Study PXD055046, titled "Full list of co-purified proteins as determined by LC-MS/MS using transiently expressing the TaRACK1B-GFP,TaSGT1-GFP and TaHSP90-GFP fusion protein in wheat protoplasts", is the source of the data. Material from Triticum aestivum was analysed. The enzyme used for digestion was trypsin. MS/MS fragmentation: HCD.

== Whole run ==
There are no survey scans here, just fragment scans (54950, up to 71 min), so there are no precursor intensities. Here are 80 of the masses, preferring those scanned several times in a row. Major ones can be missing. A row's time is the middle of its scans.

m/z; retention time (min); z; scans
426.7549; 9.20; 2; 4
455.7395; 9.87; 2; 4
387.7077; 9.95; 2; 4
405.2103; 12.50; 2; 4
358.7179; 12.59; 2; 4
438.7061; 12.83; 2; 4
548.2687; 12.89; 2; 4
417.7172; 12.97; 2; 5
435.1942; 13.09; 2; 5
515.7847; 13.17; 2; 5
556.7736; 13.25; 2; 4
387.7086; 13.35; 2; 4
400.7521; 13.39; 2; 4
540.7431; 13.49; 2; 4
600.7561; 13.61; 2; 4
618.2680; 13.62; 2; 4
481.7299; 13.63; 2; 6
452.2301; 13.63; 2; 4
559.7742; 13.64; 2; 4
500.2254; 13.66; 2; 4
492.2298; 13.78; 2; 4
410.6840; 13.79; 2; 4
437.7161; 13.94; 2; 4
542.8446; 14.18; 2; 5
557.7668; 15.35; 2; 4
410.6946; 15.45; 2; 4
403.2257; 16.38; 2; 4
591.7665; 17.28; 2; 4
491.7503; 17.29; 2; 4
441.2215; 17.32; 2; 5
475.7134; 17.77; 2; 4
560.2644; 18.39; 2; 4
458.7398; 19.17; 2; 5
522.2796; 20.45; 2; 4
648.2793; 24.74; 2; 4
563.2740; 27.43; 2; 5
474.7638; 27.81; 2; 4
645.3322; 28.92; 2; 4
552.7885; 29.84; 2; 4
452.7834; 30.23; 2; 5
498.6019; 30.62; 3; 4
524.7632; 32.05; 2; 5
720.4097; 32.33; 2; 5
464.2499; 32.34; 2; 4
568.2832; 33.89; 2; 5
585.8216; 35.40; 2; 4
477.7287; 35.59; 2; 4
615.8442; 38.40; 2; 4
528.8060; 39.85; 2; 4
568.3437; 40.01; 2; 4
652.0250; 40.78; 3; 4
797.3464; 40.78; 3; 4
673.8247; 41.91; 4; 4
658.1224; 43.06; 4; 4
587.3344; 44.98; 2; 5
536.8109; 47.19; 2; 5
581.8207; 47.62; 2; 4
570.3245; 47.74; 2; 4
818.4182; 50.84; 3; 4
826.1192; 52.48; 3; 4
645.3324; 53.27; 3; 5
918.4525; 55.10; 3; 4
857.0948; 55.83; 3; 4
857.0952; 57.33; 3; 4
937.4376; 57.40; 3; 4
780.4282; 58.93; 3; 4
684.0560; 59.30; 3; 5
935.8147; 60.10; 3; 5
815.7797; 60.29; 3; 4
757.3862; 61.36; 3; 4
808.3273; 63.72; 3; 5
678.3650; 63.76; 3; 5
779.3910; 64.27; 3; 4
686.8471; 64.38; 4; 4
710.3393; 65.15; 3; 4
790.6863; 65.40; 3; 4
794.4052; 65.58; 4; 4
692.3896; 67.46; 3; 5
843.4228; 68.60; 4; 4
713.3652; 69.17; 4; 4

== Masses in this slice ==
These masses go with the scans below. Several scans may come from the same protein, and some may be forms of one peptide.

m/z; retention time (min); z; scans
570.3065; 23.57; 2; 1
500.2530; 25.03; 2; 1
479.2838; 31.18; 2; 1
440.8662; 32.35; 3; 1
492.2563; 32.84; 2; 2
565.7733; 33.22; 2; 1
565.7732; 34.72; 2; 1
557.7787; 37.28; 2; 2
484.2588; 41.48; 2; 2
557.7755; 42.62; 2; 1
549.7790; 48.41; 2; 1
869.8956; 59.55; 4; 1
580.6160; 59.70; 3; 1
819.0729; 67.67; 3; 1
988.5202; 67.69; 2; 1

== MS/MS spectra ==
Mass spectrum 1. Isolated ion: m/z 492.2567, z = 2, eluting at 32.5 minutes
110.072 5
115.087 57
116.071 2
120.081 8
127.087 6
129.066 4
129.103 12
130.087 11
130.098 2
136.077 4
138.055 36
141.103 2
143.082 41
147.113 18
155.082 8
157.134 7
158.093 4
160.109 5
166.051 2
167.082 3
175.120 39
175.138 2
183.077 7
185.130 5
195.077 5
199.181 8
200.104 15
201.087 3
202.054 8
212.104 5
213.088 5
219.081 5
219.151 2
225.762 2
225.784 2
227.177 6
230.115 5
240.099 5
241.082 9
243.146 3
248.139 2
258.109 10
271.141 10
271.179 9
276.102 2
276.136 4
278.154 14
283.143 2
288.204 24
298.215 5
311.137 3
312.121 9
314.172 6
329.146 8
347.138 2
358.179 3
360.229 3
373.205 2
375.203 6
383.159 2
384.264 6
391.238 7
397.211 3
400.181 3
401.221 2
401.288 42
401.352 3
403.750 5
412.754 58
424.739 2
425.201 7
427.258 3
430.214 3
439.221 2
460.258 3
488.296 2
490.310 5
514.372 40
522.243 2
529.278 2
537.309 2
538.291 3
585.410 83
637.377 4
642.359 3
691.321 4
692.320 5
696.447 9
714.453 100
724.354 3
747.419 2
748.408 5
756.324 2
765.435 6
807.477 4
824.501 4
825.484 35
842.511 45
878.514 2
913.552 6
Fragment annotation: {"120.081": "imm(F)", "129.103": "y1-H2O", "130.087": "y1-NH3", "147.113": "y1", "155.082": "b2-CH4SO", "219.081": "b2", "278.154": "y2", "283.143": "b3-CH4SO", "347.138": "b3", "391.238": "y3", "460.258": "precursor-CH4SO++", "490.310": "y4", "529.278": "b5-CH4SO", "637.377": "y5", "642.359": "b6-CH4SO", "748.408": "y6-NH3", "765.435": "y6"}
Candidate: AM(+15.99)QFVIMK
Estimated confidence: 90%
Protein: VWFA domain-containing protein (CFC21_055729, A0A9R1GFT5)
Probable co-eluting peptide: AAQEALLLR, 2+, precursor 492.80. Ions: b2 143.082, y1 175.120, b3 271.141, y2 288.204, y3 401.288, y4 514.372, y5 585.410, y6 714.453, y7 842.511, y8 913.552

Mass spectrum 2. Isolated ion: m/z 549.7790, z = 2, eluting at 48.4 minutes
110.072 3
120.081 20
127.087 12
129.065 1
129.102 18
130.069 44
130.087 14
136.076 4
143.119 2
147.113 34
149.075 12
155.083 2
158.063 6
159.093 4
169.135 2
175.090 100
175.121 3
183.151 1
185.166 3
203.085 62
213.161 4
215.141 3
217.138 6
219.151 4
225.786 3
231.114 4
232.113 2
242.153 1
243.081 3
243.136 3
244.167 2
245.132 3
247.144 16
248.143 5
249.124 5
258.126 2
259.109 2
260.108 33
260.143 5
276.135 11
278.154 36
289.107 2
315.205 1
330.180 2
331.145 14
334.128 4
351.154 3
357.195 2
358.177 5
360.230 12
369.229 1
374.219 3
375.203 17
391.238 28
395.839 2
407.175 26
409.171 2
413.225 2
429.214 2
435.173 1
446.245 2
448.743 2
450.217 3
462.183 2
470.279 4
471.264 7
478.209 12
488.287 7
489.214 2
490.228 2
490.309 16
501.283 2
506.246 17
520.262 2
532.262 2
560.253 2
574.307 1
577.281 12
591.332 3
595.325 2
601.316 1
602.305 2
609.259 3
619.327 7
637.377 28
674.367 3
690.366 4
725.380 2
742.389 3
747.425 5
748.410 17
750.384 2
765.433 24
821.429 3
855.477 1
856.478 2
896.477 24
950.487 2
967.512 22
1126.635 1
Compared with scan 1, the neutral mass is about 115.04 Da heavier. Shared peaks include that scan's y1, y2, y3, y4, y5 and y6. Moved by the same mass: that scan's b2 to 334.128 (b3 here), b3 to 462.183 (b4 here).
Fragment annotation: {"120.081": "imm(F)", "129.102": "y1-H2O", "130.087": "y1-NH3", "147.113": "y1", "175.090": "a2", "185.166": "internal VI-CO", "203.085": "b2", "213.161": "internal VI", "217.138": "internal IM-CO", "219.151": "internal FV-CO", "232.113": "internal MQ-CO", "245.132": "internal IM", "247.144": "internal FV", "260.108": "internal MQ", "260.143": "y2-H2O", "276.135": "internal QF", "278.154": "y2", "331.145": "internal AMQ", "334.128": "b3", "360.230": "internal FVI", "375.203": "internal QFV", "391.238": "y3", "407.175": "internal MQF", "448.743": "y7++", "462.183": "b4", "488.287": "internal QFVI", "490.309": "y4", "506.246": "internal MQFV", "609.259": "b5", "637.377": "y5", "748.410": "y6-NH3", "765.433": "y6", "896.477": "y7", "950.487": "y8-NH3", "967.512": "y8"}
Candidate: MAMQFVIMK
Estimated confidence: 99%
Protein: VWFA domain-containing protein (CFC21_055729, A0A9R1GFT5)

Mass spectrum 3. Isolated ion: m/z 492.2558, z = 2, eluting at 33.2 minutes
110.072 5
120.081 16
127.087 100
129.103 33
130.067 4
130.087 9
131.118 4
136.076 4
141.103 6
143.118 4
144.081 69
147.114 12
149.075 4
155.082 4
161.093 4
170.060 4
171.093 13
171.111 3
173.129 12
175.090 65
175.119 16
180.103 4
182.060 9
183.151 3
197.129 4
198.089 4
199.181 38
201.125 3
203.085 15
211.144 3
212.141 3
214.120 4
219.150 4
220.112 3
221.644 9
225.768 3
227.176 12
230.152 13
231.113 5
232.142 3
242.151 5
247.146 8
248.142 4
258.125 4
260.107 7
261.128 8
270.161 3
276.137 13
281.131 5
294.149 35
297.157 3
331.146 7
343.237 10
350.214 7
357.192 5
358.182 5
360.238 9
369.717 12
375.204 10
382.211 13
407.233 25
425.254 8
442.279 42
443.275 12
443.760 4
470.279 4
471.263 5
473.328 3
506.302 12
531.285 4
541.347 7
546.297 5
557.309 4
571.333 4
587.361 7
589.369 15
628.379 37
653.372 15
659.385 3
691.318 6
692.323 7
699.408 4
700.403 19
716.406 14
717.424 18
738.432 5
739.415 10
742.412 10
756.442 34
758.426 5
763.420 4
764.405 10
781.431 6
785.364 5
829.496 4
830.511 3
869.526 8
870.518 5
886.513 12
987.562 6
Fragment annotation: {"120.081": "imm(F)", "129.103": "y1-H2O", "130.087": "y1-NH3", "147.114": "y1", "175.090": "a2", "203.085": "b2", "230.152": "y2-CH4SO", "276.137": "y2-H2O", "294.149": "y2", "331.146": "b3", "343.237": "y3-CH4SO", "375.204": "internal QFV", "407.233": "y3", "506.302": "y4", "589.369": "y5-CH4SO", "653.372": "y5", "764.405": "y6-NH3", "781.431": "y6"}
Candidate: AMQFVIM(+15.99)K
Estimated confidence: 99%
Protein: VWFA domain-containing protein (CFC21_055729, A0A9R1GFT5)
Probable co-eluting peptide: ILQSVPLGR, 2+, precursor 491.81. Ions: y1 175.119, b2 227.176, y2 232.142, y4 442.279, y5 541.347, y6 628.379, y7 756.442, y8 869.526

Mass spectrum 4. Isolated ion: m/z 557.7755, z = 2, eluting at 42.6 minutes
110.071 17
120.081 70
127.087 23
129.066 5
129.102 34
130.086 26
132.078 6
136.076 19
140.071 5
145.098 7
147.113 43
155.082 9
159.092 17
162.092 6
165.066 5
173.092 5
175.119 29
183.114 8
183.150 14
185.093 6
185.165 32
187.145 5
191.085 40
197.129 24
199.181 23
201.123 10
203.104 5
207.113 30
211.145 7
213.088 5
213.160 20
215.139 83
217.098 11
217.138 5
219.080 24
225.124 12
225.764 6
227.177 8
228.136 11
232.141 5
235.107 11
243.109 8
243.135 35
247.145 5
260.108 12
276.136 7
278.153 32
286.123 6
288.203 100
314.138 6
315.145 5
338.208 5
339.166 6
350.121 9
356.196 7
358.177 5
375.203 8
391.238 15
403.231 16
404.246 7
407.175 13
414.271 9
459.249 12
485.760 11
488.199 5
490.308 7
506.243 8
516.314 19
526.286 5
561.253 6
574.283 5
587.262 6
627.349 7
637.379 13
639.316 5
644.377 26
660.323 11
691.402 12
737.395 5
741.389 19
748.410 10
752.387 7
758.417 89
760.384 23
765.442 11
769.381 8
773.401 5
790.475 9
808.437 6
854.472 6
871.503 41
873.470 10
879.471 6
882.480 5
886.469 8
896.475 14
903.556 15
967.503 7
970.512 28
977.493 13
Against scan 2, the neutral mass is about 15.99 Da heavier. Recurring here: that scan's y1, y2, y3, y4, y5, y7 and y8. Moved by the same mass: scan 2's b2 to 219.080, b3 to 350.121.
Fragment annotation: {"120.081": "imm(F)", "129.102": "y1-H2O", "130.086": "y1-NH3", "147.113": "y1", "155.082": "b2-CH4SO", "191.085": "a2", "219.080": "b2", "278.153": "y2", "286.123": "b3-CH4SO", "350.121": "b3", "375.203": "internal QFV", "391.238": "y3", "407.175": "internal MQF", "490.308": "y4", "506.243": "internal MQFV", "561.253": "b5-CH4SO", "637.379": "y5", "660.323": "b6-CH4SO", "748.410": "y6-NH3", "773.401": "b7-CH4SO", "896.475": "y7", "967.503": "y8"}
Candidate: M(+15.99)AMQFVIMK
Estimated confidence: 99%
Protein: VWFA domain-containing protein (CFC21_055729, A0A9R1GFT5)

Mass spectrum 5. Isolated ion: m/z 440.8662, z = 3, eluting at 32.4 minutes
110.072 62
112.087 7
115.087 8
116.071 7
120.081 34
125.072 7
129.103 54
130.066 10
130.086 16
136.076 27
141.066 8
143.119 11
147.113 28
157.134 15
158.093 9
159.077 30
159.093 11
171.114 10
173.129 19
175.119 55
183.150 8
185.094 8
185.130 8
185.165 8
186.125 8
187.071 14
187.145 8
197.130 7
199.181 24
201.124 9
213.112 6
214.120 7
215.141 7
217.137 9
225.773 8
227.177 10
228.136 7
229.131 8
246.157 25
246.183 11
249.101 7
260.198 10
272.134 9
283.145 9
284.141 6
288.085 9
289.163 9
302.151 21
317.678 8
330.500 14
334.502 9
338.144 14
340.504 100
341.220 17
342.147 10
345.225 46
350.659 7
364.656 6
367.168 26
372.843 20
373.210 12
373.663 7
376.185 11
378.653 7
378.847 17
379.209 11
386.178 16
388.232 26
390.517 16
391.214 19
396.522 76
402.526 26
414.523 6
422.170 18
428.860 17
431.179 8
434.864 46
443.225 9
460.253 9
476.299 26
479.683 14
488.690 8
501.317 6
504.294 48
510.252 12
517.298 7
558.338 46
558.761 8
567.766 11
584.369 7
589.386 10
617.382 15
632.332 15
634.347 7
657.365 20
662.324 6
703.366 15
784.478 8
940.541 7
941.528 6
Fragment annotation: {"110.072": "imm(H)", "112.087": "imm(R-NH3)", "158.093": "y1-NH3", "159.077": "a2", "175.119": "y1", "187.071": "b2", "229.131": "y2-NH3", "246.157": "y2", "345.225": "y3", "378.653": "b7-H2O++", "378.847": "y10+++", "402.526": "y11+++", "422.170": "b8-H2O++", "431.179": "b8++", "434.864": "precursor-H2O+++", "443.225": "y4-NH3", "460.253": "y4", "479.683": "b9-H2O++", "488.690": "b9++", "558.761": "y10-H2O++", "567.766": "y10++"}
Candidate: DADHALLSDVAR, carrying a calcium ion in place of two protons (+37.947 Da) at an undetermined site
Estimated confidence: 40%
Protein: a variant or close relative of VWFA domain-containing protein (CFC21_055729, A0A9R1GFT5), if the peptide is right

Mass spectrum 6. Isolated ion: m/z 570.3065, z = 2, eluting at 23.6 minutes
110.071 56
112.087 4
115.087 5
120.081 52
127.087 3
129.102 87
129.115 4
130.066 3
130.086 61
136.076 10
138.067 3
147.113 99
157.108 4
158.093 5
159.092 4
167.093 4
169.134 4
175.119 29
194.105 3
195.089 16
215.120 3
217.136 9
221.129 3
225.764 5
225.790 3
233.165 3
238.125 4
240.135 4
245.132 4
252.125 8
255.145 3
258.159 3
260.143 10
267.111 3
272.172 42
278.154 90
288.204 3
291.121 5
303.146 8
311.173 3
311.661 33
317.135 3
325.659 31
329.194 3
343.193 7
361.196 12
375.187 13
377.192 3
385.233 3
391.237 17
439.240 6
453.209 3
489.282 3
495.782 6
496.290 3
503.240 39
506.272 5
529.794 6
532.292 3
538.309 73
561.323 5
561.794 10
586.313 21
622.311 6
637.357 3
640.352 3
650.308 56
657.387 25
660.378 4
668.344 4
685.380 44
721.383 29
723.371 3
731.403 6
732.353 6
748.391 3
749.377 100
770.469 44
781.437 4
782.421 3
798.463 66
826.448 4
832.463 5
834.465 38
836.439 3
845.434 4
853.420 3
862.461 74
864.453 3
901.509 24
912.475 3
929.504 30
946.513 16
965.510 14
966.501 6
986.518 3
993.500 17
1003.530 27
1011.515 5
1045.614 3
Against scan 1, this peptide measures about 156.10 Da heavier. The peaks in common include that scan's y1, y2 and y3. Shifted by that mass: that scan's b3 to 503.240 (b4 here).
Fragment annotation: {"112.087": "imm(R-NH3)", "120.081": "imm(F)", "129.102": "y1-H2O", "129.115": "a1", "130.086": "y1-NH3", "147.113": "y1", "217.136": "internal IM-CO", "245.132": "internal IM", "252.125": "b4++", "260.143": "y2-H2O", "278.154": "y2", "325.659": "b5++", "391.237": "y3", "439.240": "b4-CH4SO", "503.240": "b4", "538.309": "precursor-CH4SO++", "561.794": "precursor-NH3++", "586.313": "b5-CH4SO", "622.311": "a5", "650.308": "b5", "685.380": "b6-CH4SO", "721.383": "a6", "732.353": "b6-NH3", "749.377": "b6", "798.463": "b7-CH4SO", "834.465": "a7", "845.434": "b7-NH3", "862.461": "b7", "912.475": "y7", "929.504": "b8-CH4SO", "965.510": "a8", "993.500": "b8"}
Candidate: RAM(+15.99)QFVIMK
Estimated confidence: 99%
Protein: a variant or close relative of VWFA domain-containing protein (CFC21_055729, A0A9R1GFT5)

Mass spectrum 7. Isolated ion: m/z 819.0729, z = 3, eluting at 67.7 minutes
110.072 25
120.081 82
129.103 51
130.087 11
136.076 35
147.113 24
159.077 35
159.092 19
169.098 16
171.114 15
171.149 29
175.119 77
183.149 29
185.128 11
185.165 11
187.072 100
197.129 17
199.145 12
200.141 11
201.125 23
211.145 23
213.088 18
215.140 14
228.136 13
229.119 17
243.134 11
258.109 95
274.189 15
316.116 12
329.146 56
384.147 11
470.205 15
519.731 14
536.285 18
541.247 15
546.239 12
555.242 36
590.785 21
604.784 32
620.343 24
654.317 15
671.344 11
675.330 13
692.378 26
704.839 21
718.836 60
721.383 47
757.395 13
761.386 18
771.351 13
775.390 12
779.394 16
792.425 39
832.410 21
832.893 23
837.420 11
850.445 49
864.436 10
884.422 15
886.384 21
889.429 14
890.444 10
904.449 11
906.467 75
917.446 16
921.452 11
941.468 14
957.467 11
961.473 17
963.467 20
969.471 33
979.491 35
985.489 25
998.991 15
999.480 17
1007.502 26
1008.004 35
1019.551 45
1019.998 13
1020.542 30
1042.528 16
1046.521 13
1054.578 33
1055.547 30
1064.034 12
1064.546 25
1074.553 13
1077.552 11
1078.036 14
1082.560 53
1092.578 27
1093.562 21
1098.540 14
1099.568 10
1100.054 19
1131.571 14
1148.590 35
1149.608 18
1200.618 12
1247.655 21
Fragment annotation: {"159.077": "a2", "175.119": "y1", "187.072": "b2", "258.109": "b3", "274.189": "y2", "329.146": "b4", "620.343": "y6", "721.383": "y7", "775.390": "y8-NH3", "792.425": "y8", "889.429": "y9-NH3", "906.467": "y9", "921.452": "y18++", "998.991": "y20-NH3++", "1007.502": "y20++", "1008.004": "y20++ M+1", "1019.551": "y10", "1064.034": "y21++", "1099.568": "y22++", "1131.571": "y11-NH3", "1148.590": "y11", "1247.655": "y12"}
Candidate: DAAALTADAVTAVVELNATSSTAVR + a potassium ion in place of a proton (+37.956 Da) (site open)
Estimated confidence: 90%
Protein: a variant or close relative of VWFA domain-containing protein (CFC21_055729, A0A9R1GFT5)

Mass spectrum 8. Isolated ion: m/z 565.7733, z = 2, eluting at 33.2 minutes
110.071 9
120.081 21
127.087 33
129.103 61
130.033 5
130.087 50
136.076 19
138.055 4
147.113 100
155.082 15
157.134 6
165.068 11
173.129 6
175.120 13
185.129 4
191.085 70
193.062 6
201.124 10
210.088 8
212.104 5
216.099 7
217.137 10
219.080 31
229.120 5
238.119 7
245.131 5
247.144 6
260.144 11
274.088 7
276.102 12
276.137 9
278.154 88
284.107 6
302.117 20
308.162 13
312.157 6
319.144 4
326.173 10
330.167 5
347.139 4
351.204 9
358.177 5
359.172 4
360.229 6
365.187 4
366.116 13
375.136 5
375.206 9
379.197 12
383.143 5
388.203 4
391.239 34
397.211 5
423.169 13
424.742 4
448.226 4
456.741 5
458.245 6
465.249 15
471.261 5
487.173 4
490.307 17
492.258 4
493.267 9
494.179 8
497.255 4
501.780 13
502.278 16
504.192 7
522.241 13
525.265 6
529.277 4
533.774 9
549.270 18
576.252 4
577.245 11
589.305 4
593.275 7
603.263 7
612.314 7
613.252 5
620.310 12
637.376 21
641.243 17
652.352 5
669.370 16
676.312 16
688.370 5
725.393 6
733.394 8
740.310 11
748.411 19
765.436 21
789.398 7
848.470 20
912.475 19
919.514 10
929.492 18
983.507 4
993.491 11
Relative to scan 4, this peptide measures about 16.00 Da heavier. Shared peaks include scan 4's b2, y1, y2, y3, y4 and y5. Moved by the same mass: scan 4's b3 to 366.116, y7 to 912.475, y8 to 983.507.
Fragment annotation: {"120.081": "imm(F)", "129.103": "y1-H2O", "130.087": "y1-NH3", "147.113": "y1", "155.082": "b2-CH4SO", "191.085": "a2", "217.137": "internal IM-CO", "219.080": "b2", "245.131": "internal IM", "247.144": "internal FV", "260.144": "y2-H2O", "276.102": "internal M(+15.99)Q", "276.137": "internal QF", "278.154": "y2", "302.117": "b3-CH4SO", "347.139": "internal AM(+15.99)Q", "360.229": "internal FVI", "366.116": "b3", "375.206": "internal QFV", "391.239": "y3", "423.169": "internal M(+15.99)QF", "424.742": "y7-CH4SO++", "448.226": "y7-NH3++", "456.741": "y7++", "490.307": "y4", "492.258": "y8++", "494.179": "b4", "522.241": "internal M(+15.99)QFV", "533.774": "precursor-CH4SO++", "577.245": "b5-CH4SO", "613.252": "a5", "637.376": "y5", "641.243": "b5", "676.312": "b6-CH4SO", "740.310": "b6", "748.411": "y6-NH3", "765.436": "y6", "789.398": "b7-CH4SO", "848.470": "y7-CH4SO", "912.475": "y7", "919.514": "y8-CH4SO", "983.507": "y8"}
Candidate: M(+15.99)AM(+15.99)QFVIMK
Estimated confidence: 99%
Protein: VWFA domain-containing protein (CFC21_055729, A0A9R1GFT5)

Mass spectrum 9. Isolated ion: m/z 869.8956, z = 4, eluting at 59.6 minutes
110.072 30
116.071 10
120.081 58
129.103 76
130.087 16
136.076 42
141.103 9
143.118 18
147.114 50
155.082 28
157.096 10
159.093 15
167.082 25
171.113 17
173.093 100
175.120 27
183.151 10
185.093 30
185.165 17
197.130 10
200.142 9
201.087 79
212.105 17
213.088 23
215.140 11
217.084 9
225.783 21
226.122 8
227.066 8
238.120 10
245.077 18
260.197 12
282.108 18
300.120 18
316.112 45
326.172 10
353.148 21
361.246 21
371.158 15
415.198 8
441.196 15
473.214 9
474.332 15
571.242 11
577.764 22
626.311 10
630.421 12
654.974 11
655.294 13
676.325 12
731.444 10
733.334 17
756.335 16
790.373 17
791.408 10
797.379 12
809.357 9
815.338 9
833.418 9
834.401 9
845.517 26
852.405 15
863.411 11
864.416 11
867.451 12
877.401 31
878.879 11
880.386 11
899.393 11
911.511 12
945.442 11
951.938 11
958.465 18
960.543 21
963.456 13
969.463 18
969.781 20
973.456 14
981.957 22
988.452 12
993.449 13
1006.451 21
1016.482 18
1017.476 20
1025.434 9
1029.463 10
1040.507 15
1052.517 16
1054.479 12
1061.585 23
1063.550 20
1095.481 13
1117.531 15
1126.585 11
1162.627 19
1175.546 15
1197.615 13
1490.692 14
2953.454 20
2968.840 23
Fragment annotation: {"129.103": "y1-H2O", "130.087": "y1-NH3", "136.076": "imm(Y)", "147.114": "y1", "173.093": "a2", "201.087": "b2", "260.197": "y2", "282.108": "internal DPS-H2O", "300.120": "internal DPS", "316.112": "b3", "326.172": "internal PDL", "361.246": "y3", "371.158": "internal DPSA", "441.196": "internal PDLD", "474.332": "y4", "571.242": "b6", "630.421": "y6", "845.517": "y9", "960.543": "y10", "973.456": "y19-NH3++", "981.957": "y19++", "1017.476": "y20++", "1061.585": "y11", "1117.531": "y22++", "1162.627": "y12"}
Candidate: AEDPSAPDLDTMTVAPGTDYTQTTDGGTGVITIK + a potassium ion in place of a proton (+37.956 Da) (site open)
Estimated confidence: 40%
Protein: a variant or close relative of VWFA domain-containing protein (CFC21_055729, A0A9R1GFT5), if the peptide is right

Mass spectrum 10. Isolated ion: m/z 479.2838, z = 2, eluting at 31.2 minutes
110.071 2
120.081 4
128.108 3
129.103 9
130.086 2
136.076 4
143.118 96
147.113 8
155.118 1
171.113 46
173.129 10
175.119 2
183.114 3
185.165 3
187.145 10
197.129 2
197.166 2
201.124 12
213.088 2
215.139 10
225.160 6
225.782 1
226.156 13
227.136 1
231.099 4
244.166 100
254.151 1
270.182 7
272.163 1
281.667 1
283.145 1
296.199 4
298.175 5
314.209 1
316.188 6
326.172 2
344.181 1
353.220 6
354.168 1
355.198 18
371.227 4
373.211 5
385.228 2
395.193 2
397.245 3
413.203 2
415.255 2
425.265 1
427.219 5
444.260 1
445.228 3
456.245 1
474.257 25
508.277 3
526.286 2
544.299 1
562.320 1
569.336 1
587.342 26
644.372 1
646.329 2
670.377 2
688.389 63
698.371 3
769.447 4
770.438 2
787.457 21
Fragment annotation: {"129.103": "y1-H2O", "130.086": "y1-NH3", "143.118": "a2", "147.113": "y1", "171.113": "b2", "173.129": "internal VT-CO", "183.114": "internal VT-H2O", "187.145": "internal TI-CO", "197.129": "internal TI-H2O", "201.124": "internal VT", "213.088": "internal TE-H2O", "215.139": "internal TI", "226.156": "y2-H2O", "227.136": "y2-NH3", "231.099": "internal TE", "244.166": "y2", "270.182": "b3", "296.199": "internal LVT-H2O", "298.175": "internal TIT-H2O", "314.209": "internal LVT", "316.188": "internal TIT", "326.172": "internal ITE-H2O", "344.181": "internal ITE", "353.220": "b4-H2O", "355.198": "y3-H2O", "371.227": "b4", "373.211": "y3", "385.228": "y7-H2O++", "415.255": "internal VTIT", "445.228": "internal TITE", "456.245": "y4-H2O", "474.257": "y4", "569.336": "y5-H2O", "587.342": "y5", "670.377": "y6-H2O", "688.389": "y6", "769.447": "y7-H2O", "770.438": "y7-NH3", "787.457": "y7"}
Candidate: GLVTITEPK
Estimated confidence: 99%
Protein: VWFA domain-containing protein (CFC21_055729, A0A9R1GFT5)

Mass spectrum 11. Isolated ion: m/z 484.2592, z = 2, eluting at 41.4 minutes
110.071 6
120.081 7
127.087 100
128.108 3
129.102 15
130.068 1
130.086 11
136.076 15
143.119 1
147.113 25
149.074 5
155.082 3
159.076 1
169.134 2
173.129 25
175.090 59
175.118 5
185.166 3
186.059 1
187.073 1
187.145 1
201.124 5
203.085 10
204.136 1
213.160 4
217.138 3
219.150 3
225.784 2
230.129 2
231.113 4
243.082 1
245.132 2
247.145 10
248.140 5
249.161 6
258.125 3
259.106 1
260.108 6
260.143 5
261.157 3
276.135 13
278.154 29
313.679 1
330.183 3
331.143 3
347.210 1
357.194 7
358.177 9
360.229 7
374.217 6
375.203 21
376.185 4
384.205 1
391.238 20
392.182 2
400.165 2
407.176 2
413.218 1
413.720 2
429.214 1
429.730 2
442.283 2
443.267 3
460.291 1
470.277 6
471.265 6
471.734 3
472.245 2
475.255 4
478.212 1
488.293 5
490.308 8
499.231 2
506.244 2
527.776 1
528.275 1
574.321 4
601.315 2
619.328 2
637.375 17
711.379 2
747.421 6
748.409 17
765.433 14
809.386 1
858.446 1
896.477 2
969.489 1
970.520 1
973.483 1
Relative to scan 3, this peptide measures about 15.99 Da lighter. The peaks in common include that scan's b2, b3 and y1. Shifted by that mass: that scan's y2 to 278.154, y3 to 391.238, y4 to 490.308, y5 to 637.375, y6 to 765.433.
Fragment annotation: {"120.081": "imm(F)", "129.102": "y1-H2O", "130.086": "y1-NH3", "147.113": "y1", "175.090": "a2", "203.085": "b2", "260.143": "y2-H2O", "278.154": "y2", "331.143": "b3", "360.229": "internal FVI", "375.203": "internal QFV", "391.238": "y3", "407.176": "internal MQF", "475.255": "precursor-H2O++", "478.212": "b4", "490.308": "y4", "506.244": "internal MQFV", "637.375": "y5", "748.409": "y6-NH3", "765.433": "y6", "896.477": "y7"}
Candidate: AMQFVIMK
Estimated confidence: 99%
Protein: VWFA domain-containing protein (CFC21_055729, A0A9R1GFT5)

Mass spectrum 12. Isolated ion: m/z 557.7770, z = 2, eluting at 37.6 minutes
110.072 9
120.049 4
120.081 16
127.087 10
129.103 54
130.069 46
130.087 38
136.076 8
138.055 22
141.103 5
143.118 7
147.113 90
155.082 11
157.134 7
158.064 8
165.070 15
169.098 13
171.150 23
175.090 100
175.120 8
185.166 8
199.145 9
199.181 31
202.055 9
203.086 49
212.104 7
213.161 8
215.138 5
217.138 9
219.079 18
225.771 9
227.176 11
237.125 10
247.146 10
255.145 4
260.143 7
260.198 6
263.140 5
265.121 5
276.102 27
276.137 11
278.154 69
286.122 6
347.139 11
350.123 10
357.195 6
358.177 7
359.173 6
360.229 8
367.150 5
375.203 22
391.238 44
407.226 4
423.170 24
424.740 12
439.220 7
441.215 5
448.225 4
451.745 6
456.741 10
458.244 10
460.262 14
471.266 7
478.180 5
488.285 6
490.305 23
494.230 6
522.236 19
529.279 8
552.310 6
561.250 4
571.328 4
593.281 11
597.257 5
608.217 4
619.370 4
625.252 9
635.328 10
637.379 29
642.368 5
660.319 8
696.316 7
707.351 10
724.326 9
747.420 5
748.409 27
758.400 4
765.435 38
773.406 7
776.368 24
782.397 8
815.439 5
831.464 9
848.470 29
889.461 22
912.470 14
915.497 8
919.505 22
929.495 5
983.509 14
Same precursor as scan 4, but 5 min earlier. A modification may sit on another residue here, which would move the fragments between the two sites. Recurring here: that scan's b3, y1, y2, y3, y4 and y5.
Fragment annotation: {"120.081": "imm(F)", "129.103": "y1-H2O", "130.087": "y1-NH3", "147.113": "y1", "175.090": "a2", "185.166": "internal VI-CO", "203.086": "b2", "213.161": "internal VI", "219.079": "internal AM(+15.99)", "247.146": "internal FV", "260.143": "y2-H2O", "276.102": "internal M(+15.99)Q", "276.137": "internal QF", "278.154": "y2", "286.122": "b3-CH4SO", "347.139": "internal AM(+15.99)Q", "350.123": "b3", "360.229": "internal FVI", "375.203": "internal QFV", "391.238": "y3", "423.170": "internal M(+15.99)QF", "424.740": "y7-CH4SO++", "448.225": "y7-NH3++", "456.741": "y7++", "478.180": "b4", "488.285": "internal QFVI", "490.305": "y4", "522.236": "internal M(+15.99)QFV", "561.250": "b5-CH4SO", "597.257": "a5", "608.217": "b5-NH3", "625.252": "b5", "637.379": "y5", "660.319": "b6-CH4SO", "748.409": "y6-NH3", "765.435": "y6", "773.406": "b7-CH4SO", "848.470": "y7-CH4SO", "912.470": "y7", "919.505": "y8-CH4SO", "983.509": "y8"}
Candidate: MAM(+15.99)QFVIMK
Estimated confidence: 99%
Protein: VWFA domain-containing protein (CFC21_055729, A0A9R1GFT5)

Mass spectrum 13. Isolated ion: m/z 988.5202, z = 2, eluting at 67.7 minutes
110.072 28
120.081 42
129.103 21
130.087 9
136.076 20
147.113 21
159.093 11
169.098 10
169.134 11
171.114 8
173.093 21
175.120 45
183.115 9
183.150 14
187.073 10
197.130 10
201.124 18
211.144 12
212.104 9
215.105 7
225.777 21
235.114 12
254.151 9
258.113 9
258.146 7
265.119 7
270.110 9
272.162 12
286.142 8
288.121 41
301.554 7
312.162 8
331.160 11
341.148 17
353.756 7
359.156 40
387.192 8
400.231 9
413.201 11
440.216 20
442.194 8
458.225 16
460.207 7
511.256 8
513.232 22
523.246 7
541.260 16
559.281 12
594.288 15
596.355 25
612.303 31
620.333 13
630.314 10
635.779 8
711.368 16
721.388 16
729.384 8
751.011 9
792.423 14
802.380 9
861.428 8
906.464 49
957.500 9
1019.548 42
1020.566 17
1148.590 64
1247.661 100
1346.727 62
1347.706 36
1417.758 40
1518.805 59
Compared with scan 7, the neutral mass is about 479.17 Da lighter. The peaks in common include scan 7's y1, y6, y7, y8, y9, y10, y11 and y12.
Fragment annotation: {"171.114": "internal AV", "173.093": "b2", "175.120": "y1", "183.115": "internal VT-H2O", "187.073": "internal AD", "201.124": "internal VT", "254.151": "internal AVT-H2O", "270.110": "b3-H2O", "272.162": "internal AVT", "286.142": "internal DAV", "288.121": "b3", "331.160": "a4", "341.148": "b4-H2O", "359.156": "b4", "440.216": "b5-H2O", "458.225": "b5", "541.260": "b6-H2O", "559.281": "b6", "612.303": "b7-H2O", "620.333": "y6", "630.314": "b7", "711.368": "b8-H2O", "721.388": "y7", "729.384": "b8", "792.423": "y8", "906.464": "y9", "957.500": "b10", "1019.548": "y10", "1148.590": "y11", "1247.661": "y12", "1346.727": "y13", "1417.758": "y14", "1518.805": "y15"}
Candidate: TADAVTAVVELNATSSTAVR
Estimated confidence: 99%
Protein: a variant or close relative of VWFA domain-containing protein (CFC21_055729, A0A9R1GFT5)

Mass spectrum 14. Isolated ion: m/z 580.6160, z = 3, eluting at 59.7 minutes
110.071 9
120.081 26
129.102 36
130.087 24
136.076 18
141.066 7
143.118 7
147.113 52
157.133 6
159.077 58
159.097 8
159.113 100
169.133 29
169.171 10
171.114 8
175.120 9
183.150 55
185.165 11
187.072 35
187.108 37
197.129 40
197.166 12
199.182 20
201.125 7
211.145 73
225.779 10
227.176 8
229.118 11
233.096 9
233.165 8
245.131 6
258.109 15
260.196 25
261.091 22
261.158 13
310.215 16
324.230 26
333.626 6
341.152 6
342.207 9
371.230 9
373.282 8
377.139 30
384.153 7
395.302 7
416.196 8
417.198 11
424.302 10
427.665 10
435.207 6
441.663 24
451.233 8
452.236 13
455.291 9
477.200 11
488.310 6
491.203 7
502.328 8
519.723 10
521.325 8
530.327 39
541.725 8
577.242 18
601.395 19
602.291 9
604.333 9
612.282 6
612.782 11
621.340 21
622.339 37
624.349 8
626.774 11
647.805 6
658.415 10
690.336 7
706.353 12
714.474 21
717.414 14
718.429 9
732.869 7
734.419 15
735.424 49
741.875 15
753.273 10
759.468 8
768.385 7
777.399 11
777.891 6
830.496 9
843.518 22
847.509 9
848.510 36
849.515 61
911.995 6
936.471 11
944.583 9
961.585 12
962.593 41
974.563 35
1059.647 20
Fragment annotation: {"129.102": "y1-H2O", "130.087": "y1-NH3", "147.113": "y1", "159.077": "a2", "187.072": "b2", "258.109": "b3", "260.196": "y2", "371.230": "y3-H2O", "488.310": "y4", "658.415": "y6", "706.353": "y13++", "732.869": "y14-H2O++", "741.875": "y14++", "753.273": "b8", "759.468": "y7", "768.385": "y15-H2O++", "777.399": "y15++"}
Candidate: DAAALSADEVTAVVELK, carrying a calcium ion in place of two protons (+37.947 Da) at an undetermined site
Estimated confidence: 90%
Protein: VWFA domain-containing protein (CFC21_055729, A0A9R1GFT5)

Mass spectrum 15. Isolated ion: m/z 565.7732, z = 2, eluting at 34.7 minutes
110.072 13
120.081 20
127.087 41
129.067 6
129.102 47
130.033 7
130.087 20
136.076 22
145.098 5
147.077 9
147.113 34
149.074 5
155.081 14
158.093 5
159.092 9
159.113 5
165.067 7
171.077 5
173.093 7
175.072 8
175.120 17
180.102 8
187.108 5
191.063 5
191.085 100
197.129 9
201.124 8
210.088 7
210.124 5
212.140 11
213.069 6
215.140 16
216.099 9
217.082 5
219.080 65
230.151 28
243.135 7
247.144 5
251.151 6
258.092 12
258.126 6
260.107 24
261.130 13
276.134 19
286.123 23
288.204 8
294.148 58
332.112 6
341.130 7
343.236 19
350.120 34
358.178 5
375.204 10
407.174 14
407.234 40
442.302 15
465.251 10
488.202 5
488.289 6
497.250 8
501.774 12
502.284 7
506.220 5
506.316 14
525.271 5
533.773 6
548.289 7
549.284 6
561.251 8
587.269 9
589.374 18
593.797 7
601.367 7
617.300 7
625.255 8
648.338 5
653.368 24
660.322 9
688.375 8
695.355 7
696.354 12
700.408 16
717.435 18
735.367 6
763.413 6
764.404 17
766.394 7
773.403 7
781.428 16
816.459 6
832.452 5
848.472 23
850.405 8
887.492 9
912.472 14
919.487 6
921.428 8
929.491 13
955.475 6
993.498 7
Same precursor as scan 8. A modification may sit on another residue here, which would move the fragments between the two sites. Recurring here: that scan's b2, y1 and y7.
Fragment annotation: {"120.081": "imm(F)", "129.102": "y1-H2O", "130.087": "y1-NH3", "147.113": "y1", "155.081": "b2-CH4SO", "191.085": "a2", "219.080": "b2", "230.151": "y2-CH4SO", "286.123": "b3-CH4SO", "294.148": "y2", "332.112": "b3-H2O", "343.236": "y3-CH4SO", "350.120": "b3", "375.204": "internal QFV", "407.174": "internal MQF", "407.234": "y3", "442.302": "y4-CH4SO", "488.289": "y4-H2O", "533.773": "precursor-CH4SO++", "561.251": "b5-CH4SO", "589.374": "y5-CH4SO", "653.368": "y5", "660.322": "b6-CH4SO", "764.404": "y6-NH3", "773.403": "b7-CH4SO", "781.428": "y6", "848.472": "y7-CH4SO", "912.472": "y7"}
Candidate: M(+15.99)AMQFVIM(+15.99)K
Estimated confidence: 99%
Protein: VWFA domain-containing protein (CFC21_055729, A0A9R1GFT5)

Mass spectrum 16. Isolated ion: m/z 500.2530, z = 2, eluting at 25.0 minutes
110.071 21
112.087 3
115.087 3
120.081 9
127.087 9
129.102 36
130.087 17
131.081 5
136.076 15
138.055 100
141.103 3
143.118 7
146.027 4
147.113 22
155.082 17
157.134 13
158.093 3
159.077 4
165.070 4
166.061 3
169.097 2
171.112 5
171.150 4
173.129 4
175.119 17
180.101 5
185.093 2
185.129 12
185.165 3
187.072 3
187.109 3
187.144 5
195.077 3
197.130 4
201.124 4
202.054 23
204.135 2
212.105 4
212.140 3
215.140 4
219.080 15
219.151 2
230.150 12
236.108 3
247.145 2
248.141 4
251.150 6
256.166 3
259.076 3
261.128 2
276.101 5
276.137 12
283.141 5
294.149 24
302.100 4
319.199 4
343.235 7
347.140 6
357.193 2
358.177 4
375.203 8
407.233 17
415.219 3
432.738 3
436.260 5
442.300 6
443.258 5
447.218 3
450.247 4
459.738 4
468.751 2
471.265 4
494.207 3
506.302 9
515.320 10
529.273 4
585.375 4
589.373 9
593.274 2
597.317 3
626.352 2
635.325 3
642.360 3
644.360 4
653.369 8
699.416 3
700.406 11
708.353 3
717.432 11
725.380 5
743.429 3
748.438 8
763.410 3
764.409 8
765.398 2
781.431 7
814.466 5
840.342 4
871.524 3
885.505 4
Compared with scan 1, this peptide measures about 15.99 Da heavier. Shared peaks include that scan's b2, b3 and y1. Shifted by that mass: that scan's y2 to 294.149, y3 to 407.233, y4 to 506.302, y5 to 653.369, y6 to 781.431.
Fragment annotation: {"120.081": "imm(F)", "129.102": "y1-H2O", "130.087": "y1-NH3", "147.113": "y1", "155.082": "b2-CH4SO", "219.080": "b2", "230.150": "y2-CH4SO", "276.137": "y2-H2O", "283.141": "b3-CH4SO", "294.149": "y2", "343.235": "y3-CH4SO", "347.140": "b3", "407.233": "y3", "442.300": "y4-CH4SO", "494.207": "b4", "506.302": "y4", "589.373": "y5-CH4SO", "593.274": "b5", "642.360": "b6-CH4SO", "653.369": "y5", "717.432": "y6-CH4SO", "764.409": "y6-NH3", "781.431": "y6"}
Candidate: AM(+15.99)QFVIM(+15.99)K
Estimated confidence: 99%
Protein: VWFA domain-containing protein (CFC21_055729, A0A9R1GFT5)

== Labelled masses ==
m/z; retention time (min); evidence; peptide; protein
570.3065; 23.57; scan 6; RAM(+15.99)QFVIMK; a variant or close relative of VWFA domain-containing protein (A0A9R1GFT5)
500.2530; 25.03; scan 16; AM(+15.99)QFVIM(+15.99)K; VWFA domain-containing protein (A0A9R1GFT5)
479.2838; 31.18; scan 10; GLVTITEPK; VWFA domain-containing protein (A0A9R1GFT5)
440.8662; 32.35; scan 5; DADHALLSDVAR with a calcium ion in place of two protons (+37.947 Da); the site is not settled (only a guess); a variant or close relative of VWFA domain-containing protein (A0A9R1GFT5), if the peptide is right
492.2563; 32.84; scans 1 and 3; AMQFVIM(+15.99)K; VWFA domain-containing protein (A0A9R1GFT5)
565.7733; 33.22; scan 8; M(+15.99)AM(+15.99)QFVIMK; VWFA domain-containing protein (A0A9R1GFT5)
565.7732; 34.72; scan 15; M(+15.99)AMQFVIM(+15.99)K; VWFA domain-containing protein (A0A9R1GFT5)
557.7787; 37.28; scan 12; MAM(+15.99)QFVIMK; VWFA domain-containing protein (A0A9R1GFT5)
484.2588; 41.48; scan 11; AMQFVIMK; VWFA domain-containing protein (A0A9R1GFT5)
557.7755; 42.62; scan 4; M(+15.99)AMQFVIMK; VWFA domain-containing protein (A0A9R1GFT5)
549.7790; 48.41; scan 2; MAMQFVIMK; VWFA domain-containing protein (A0A9R1GFT5)
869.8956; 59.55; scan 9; AEDPSAPDLDTMTVAPGTDYTQTTDGGTGVITIK plus a potassium ion in place of a proton (+37.956 Da), site not determined (only a guess); a variant or close relative of VWFA domain-containing protein (A0A9R1GFT5), if the peptide is right
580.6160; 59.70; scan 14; DAAALSADEVTAVVELK with a calcium ion in place of two protons (+37.947 Da) (unlocalised); VWFA domain-containing protein (A0A9R1GFT5)
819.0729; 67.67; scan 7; DAAALTADAVTAVVELNATSSTAVR with a potassium ion in place of a proton (+37.956 Da); the site is not settled; a variant or close relative of VWFA domain-containing protein (A0A9R1GFT5)
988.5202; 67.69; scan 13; TADAVTAVVELNATSSTAVR; a variant or close relative of VWFA domain-containing protein (A0A9R1GFT5)

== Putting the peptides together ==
- Scans 1, 2, 3, 4, 6, 7, 8, 10, 11, 12, 13, 14, 15 and 16: 7 peptides of VWFA domain-containing protein (CFC21_055729, A0A9R1GFT5) or of its close relatives. Scans 5 and 9 may belong here too.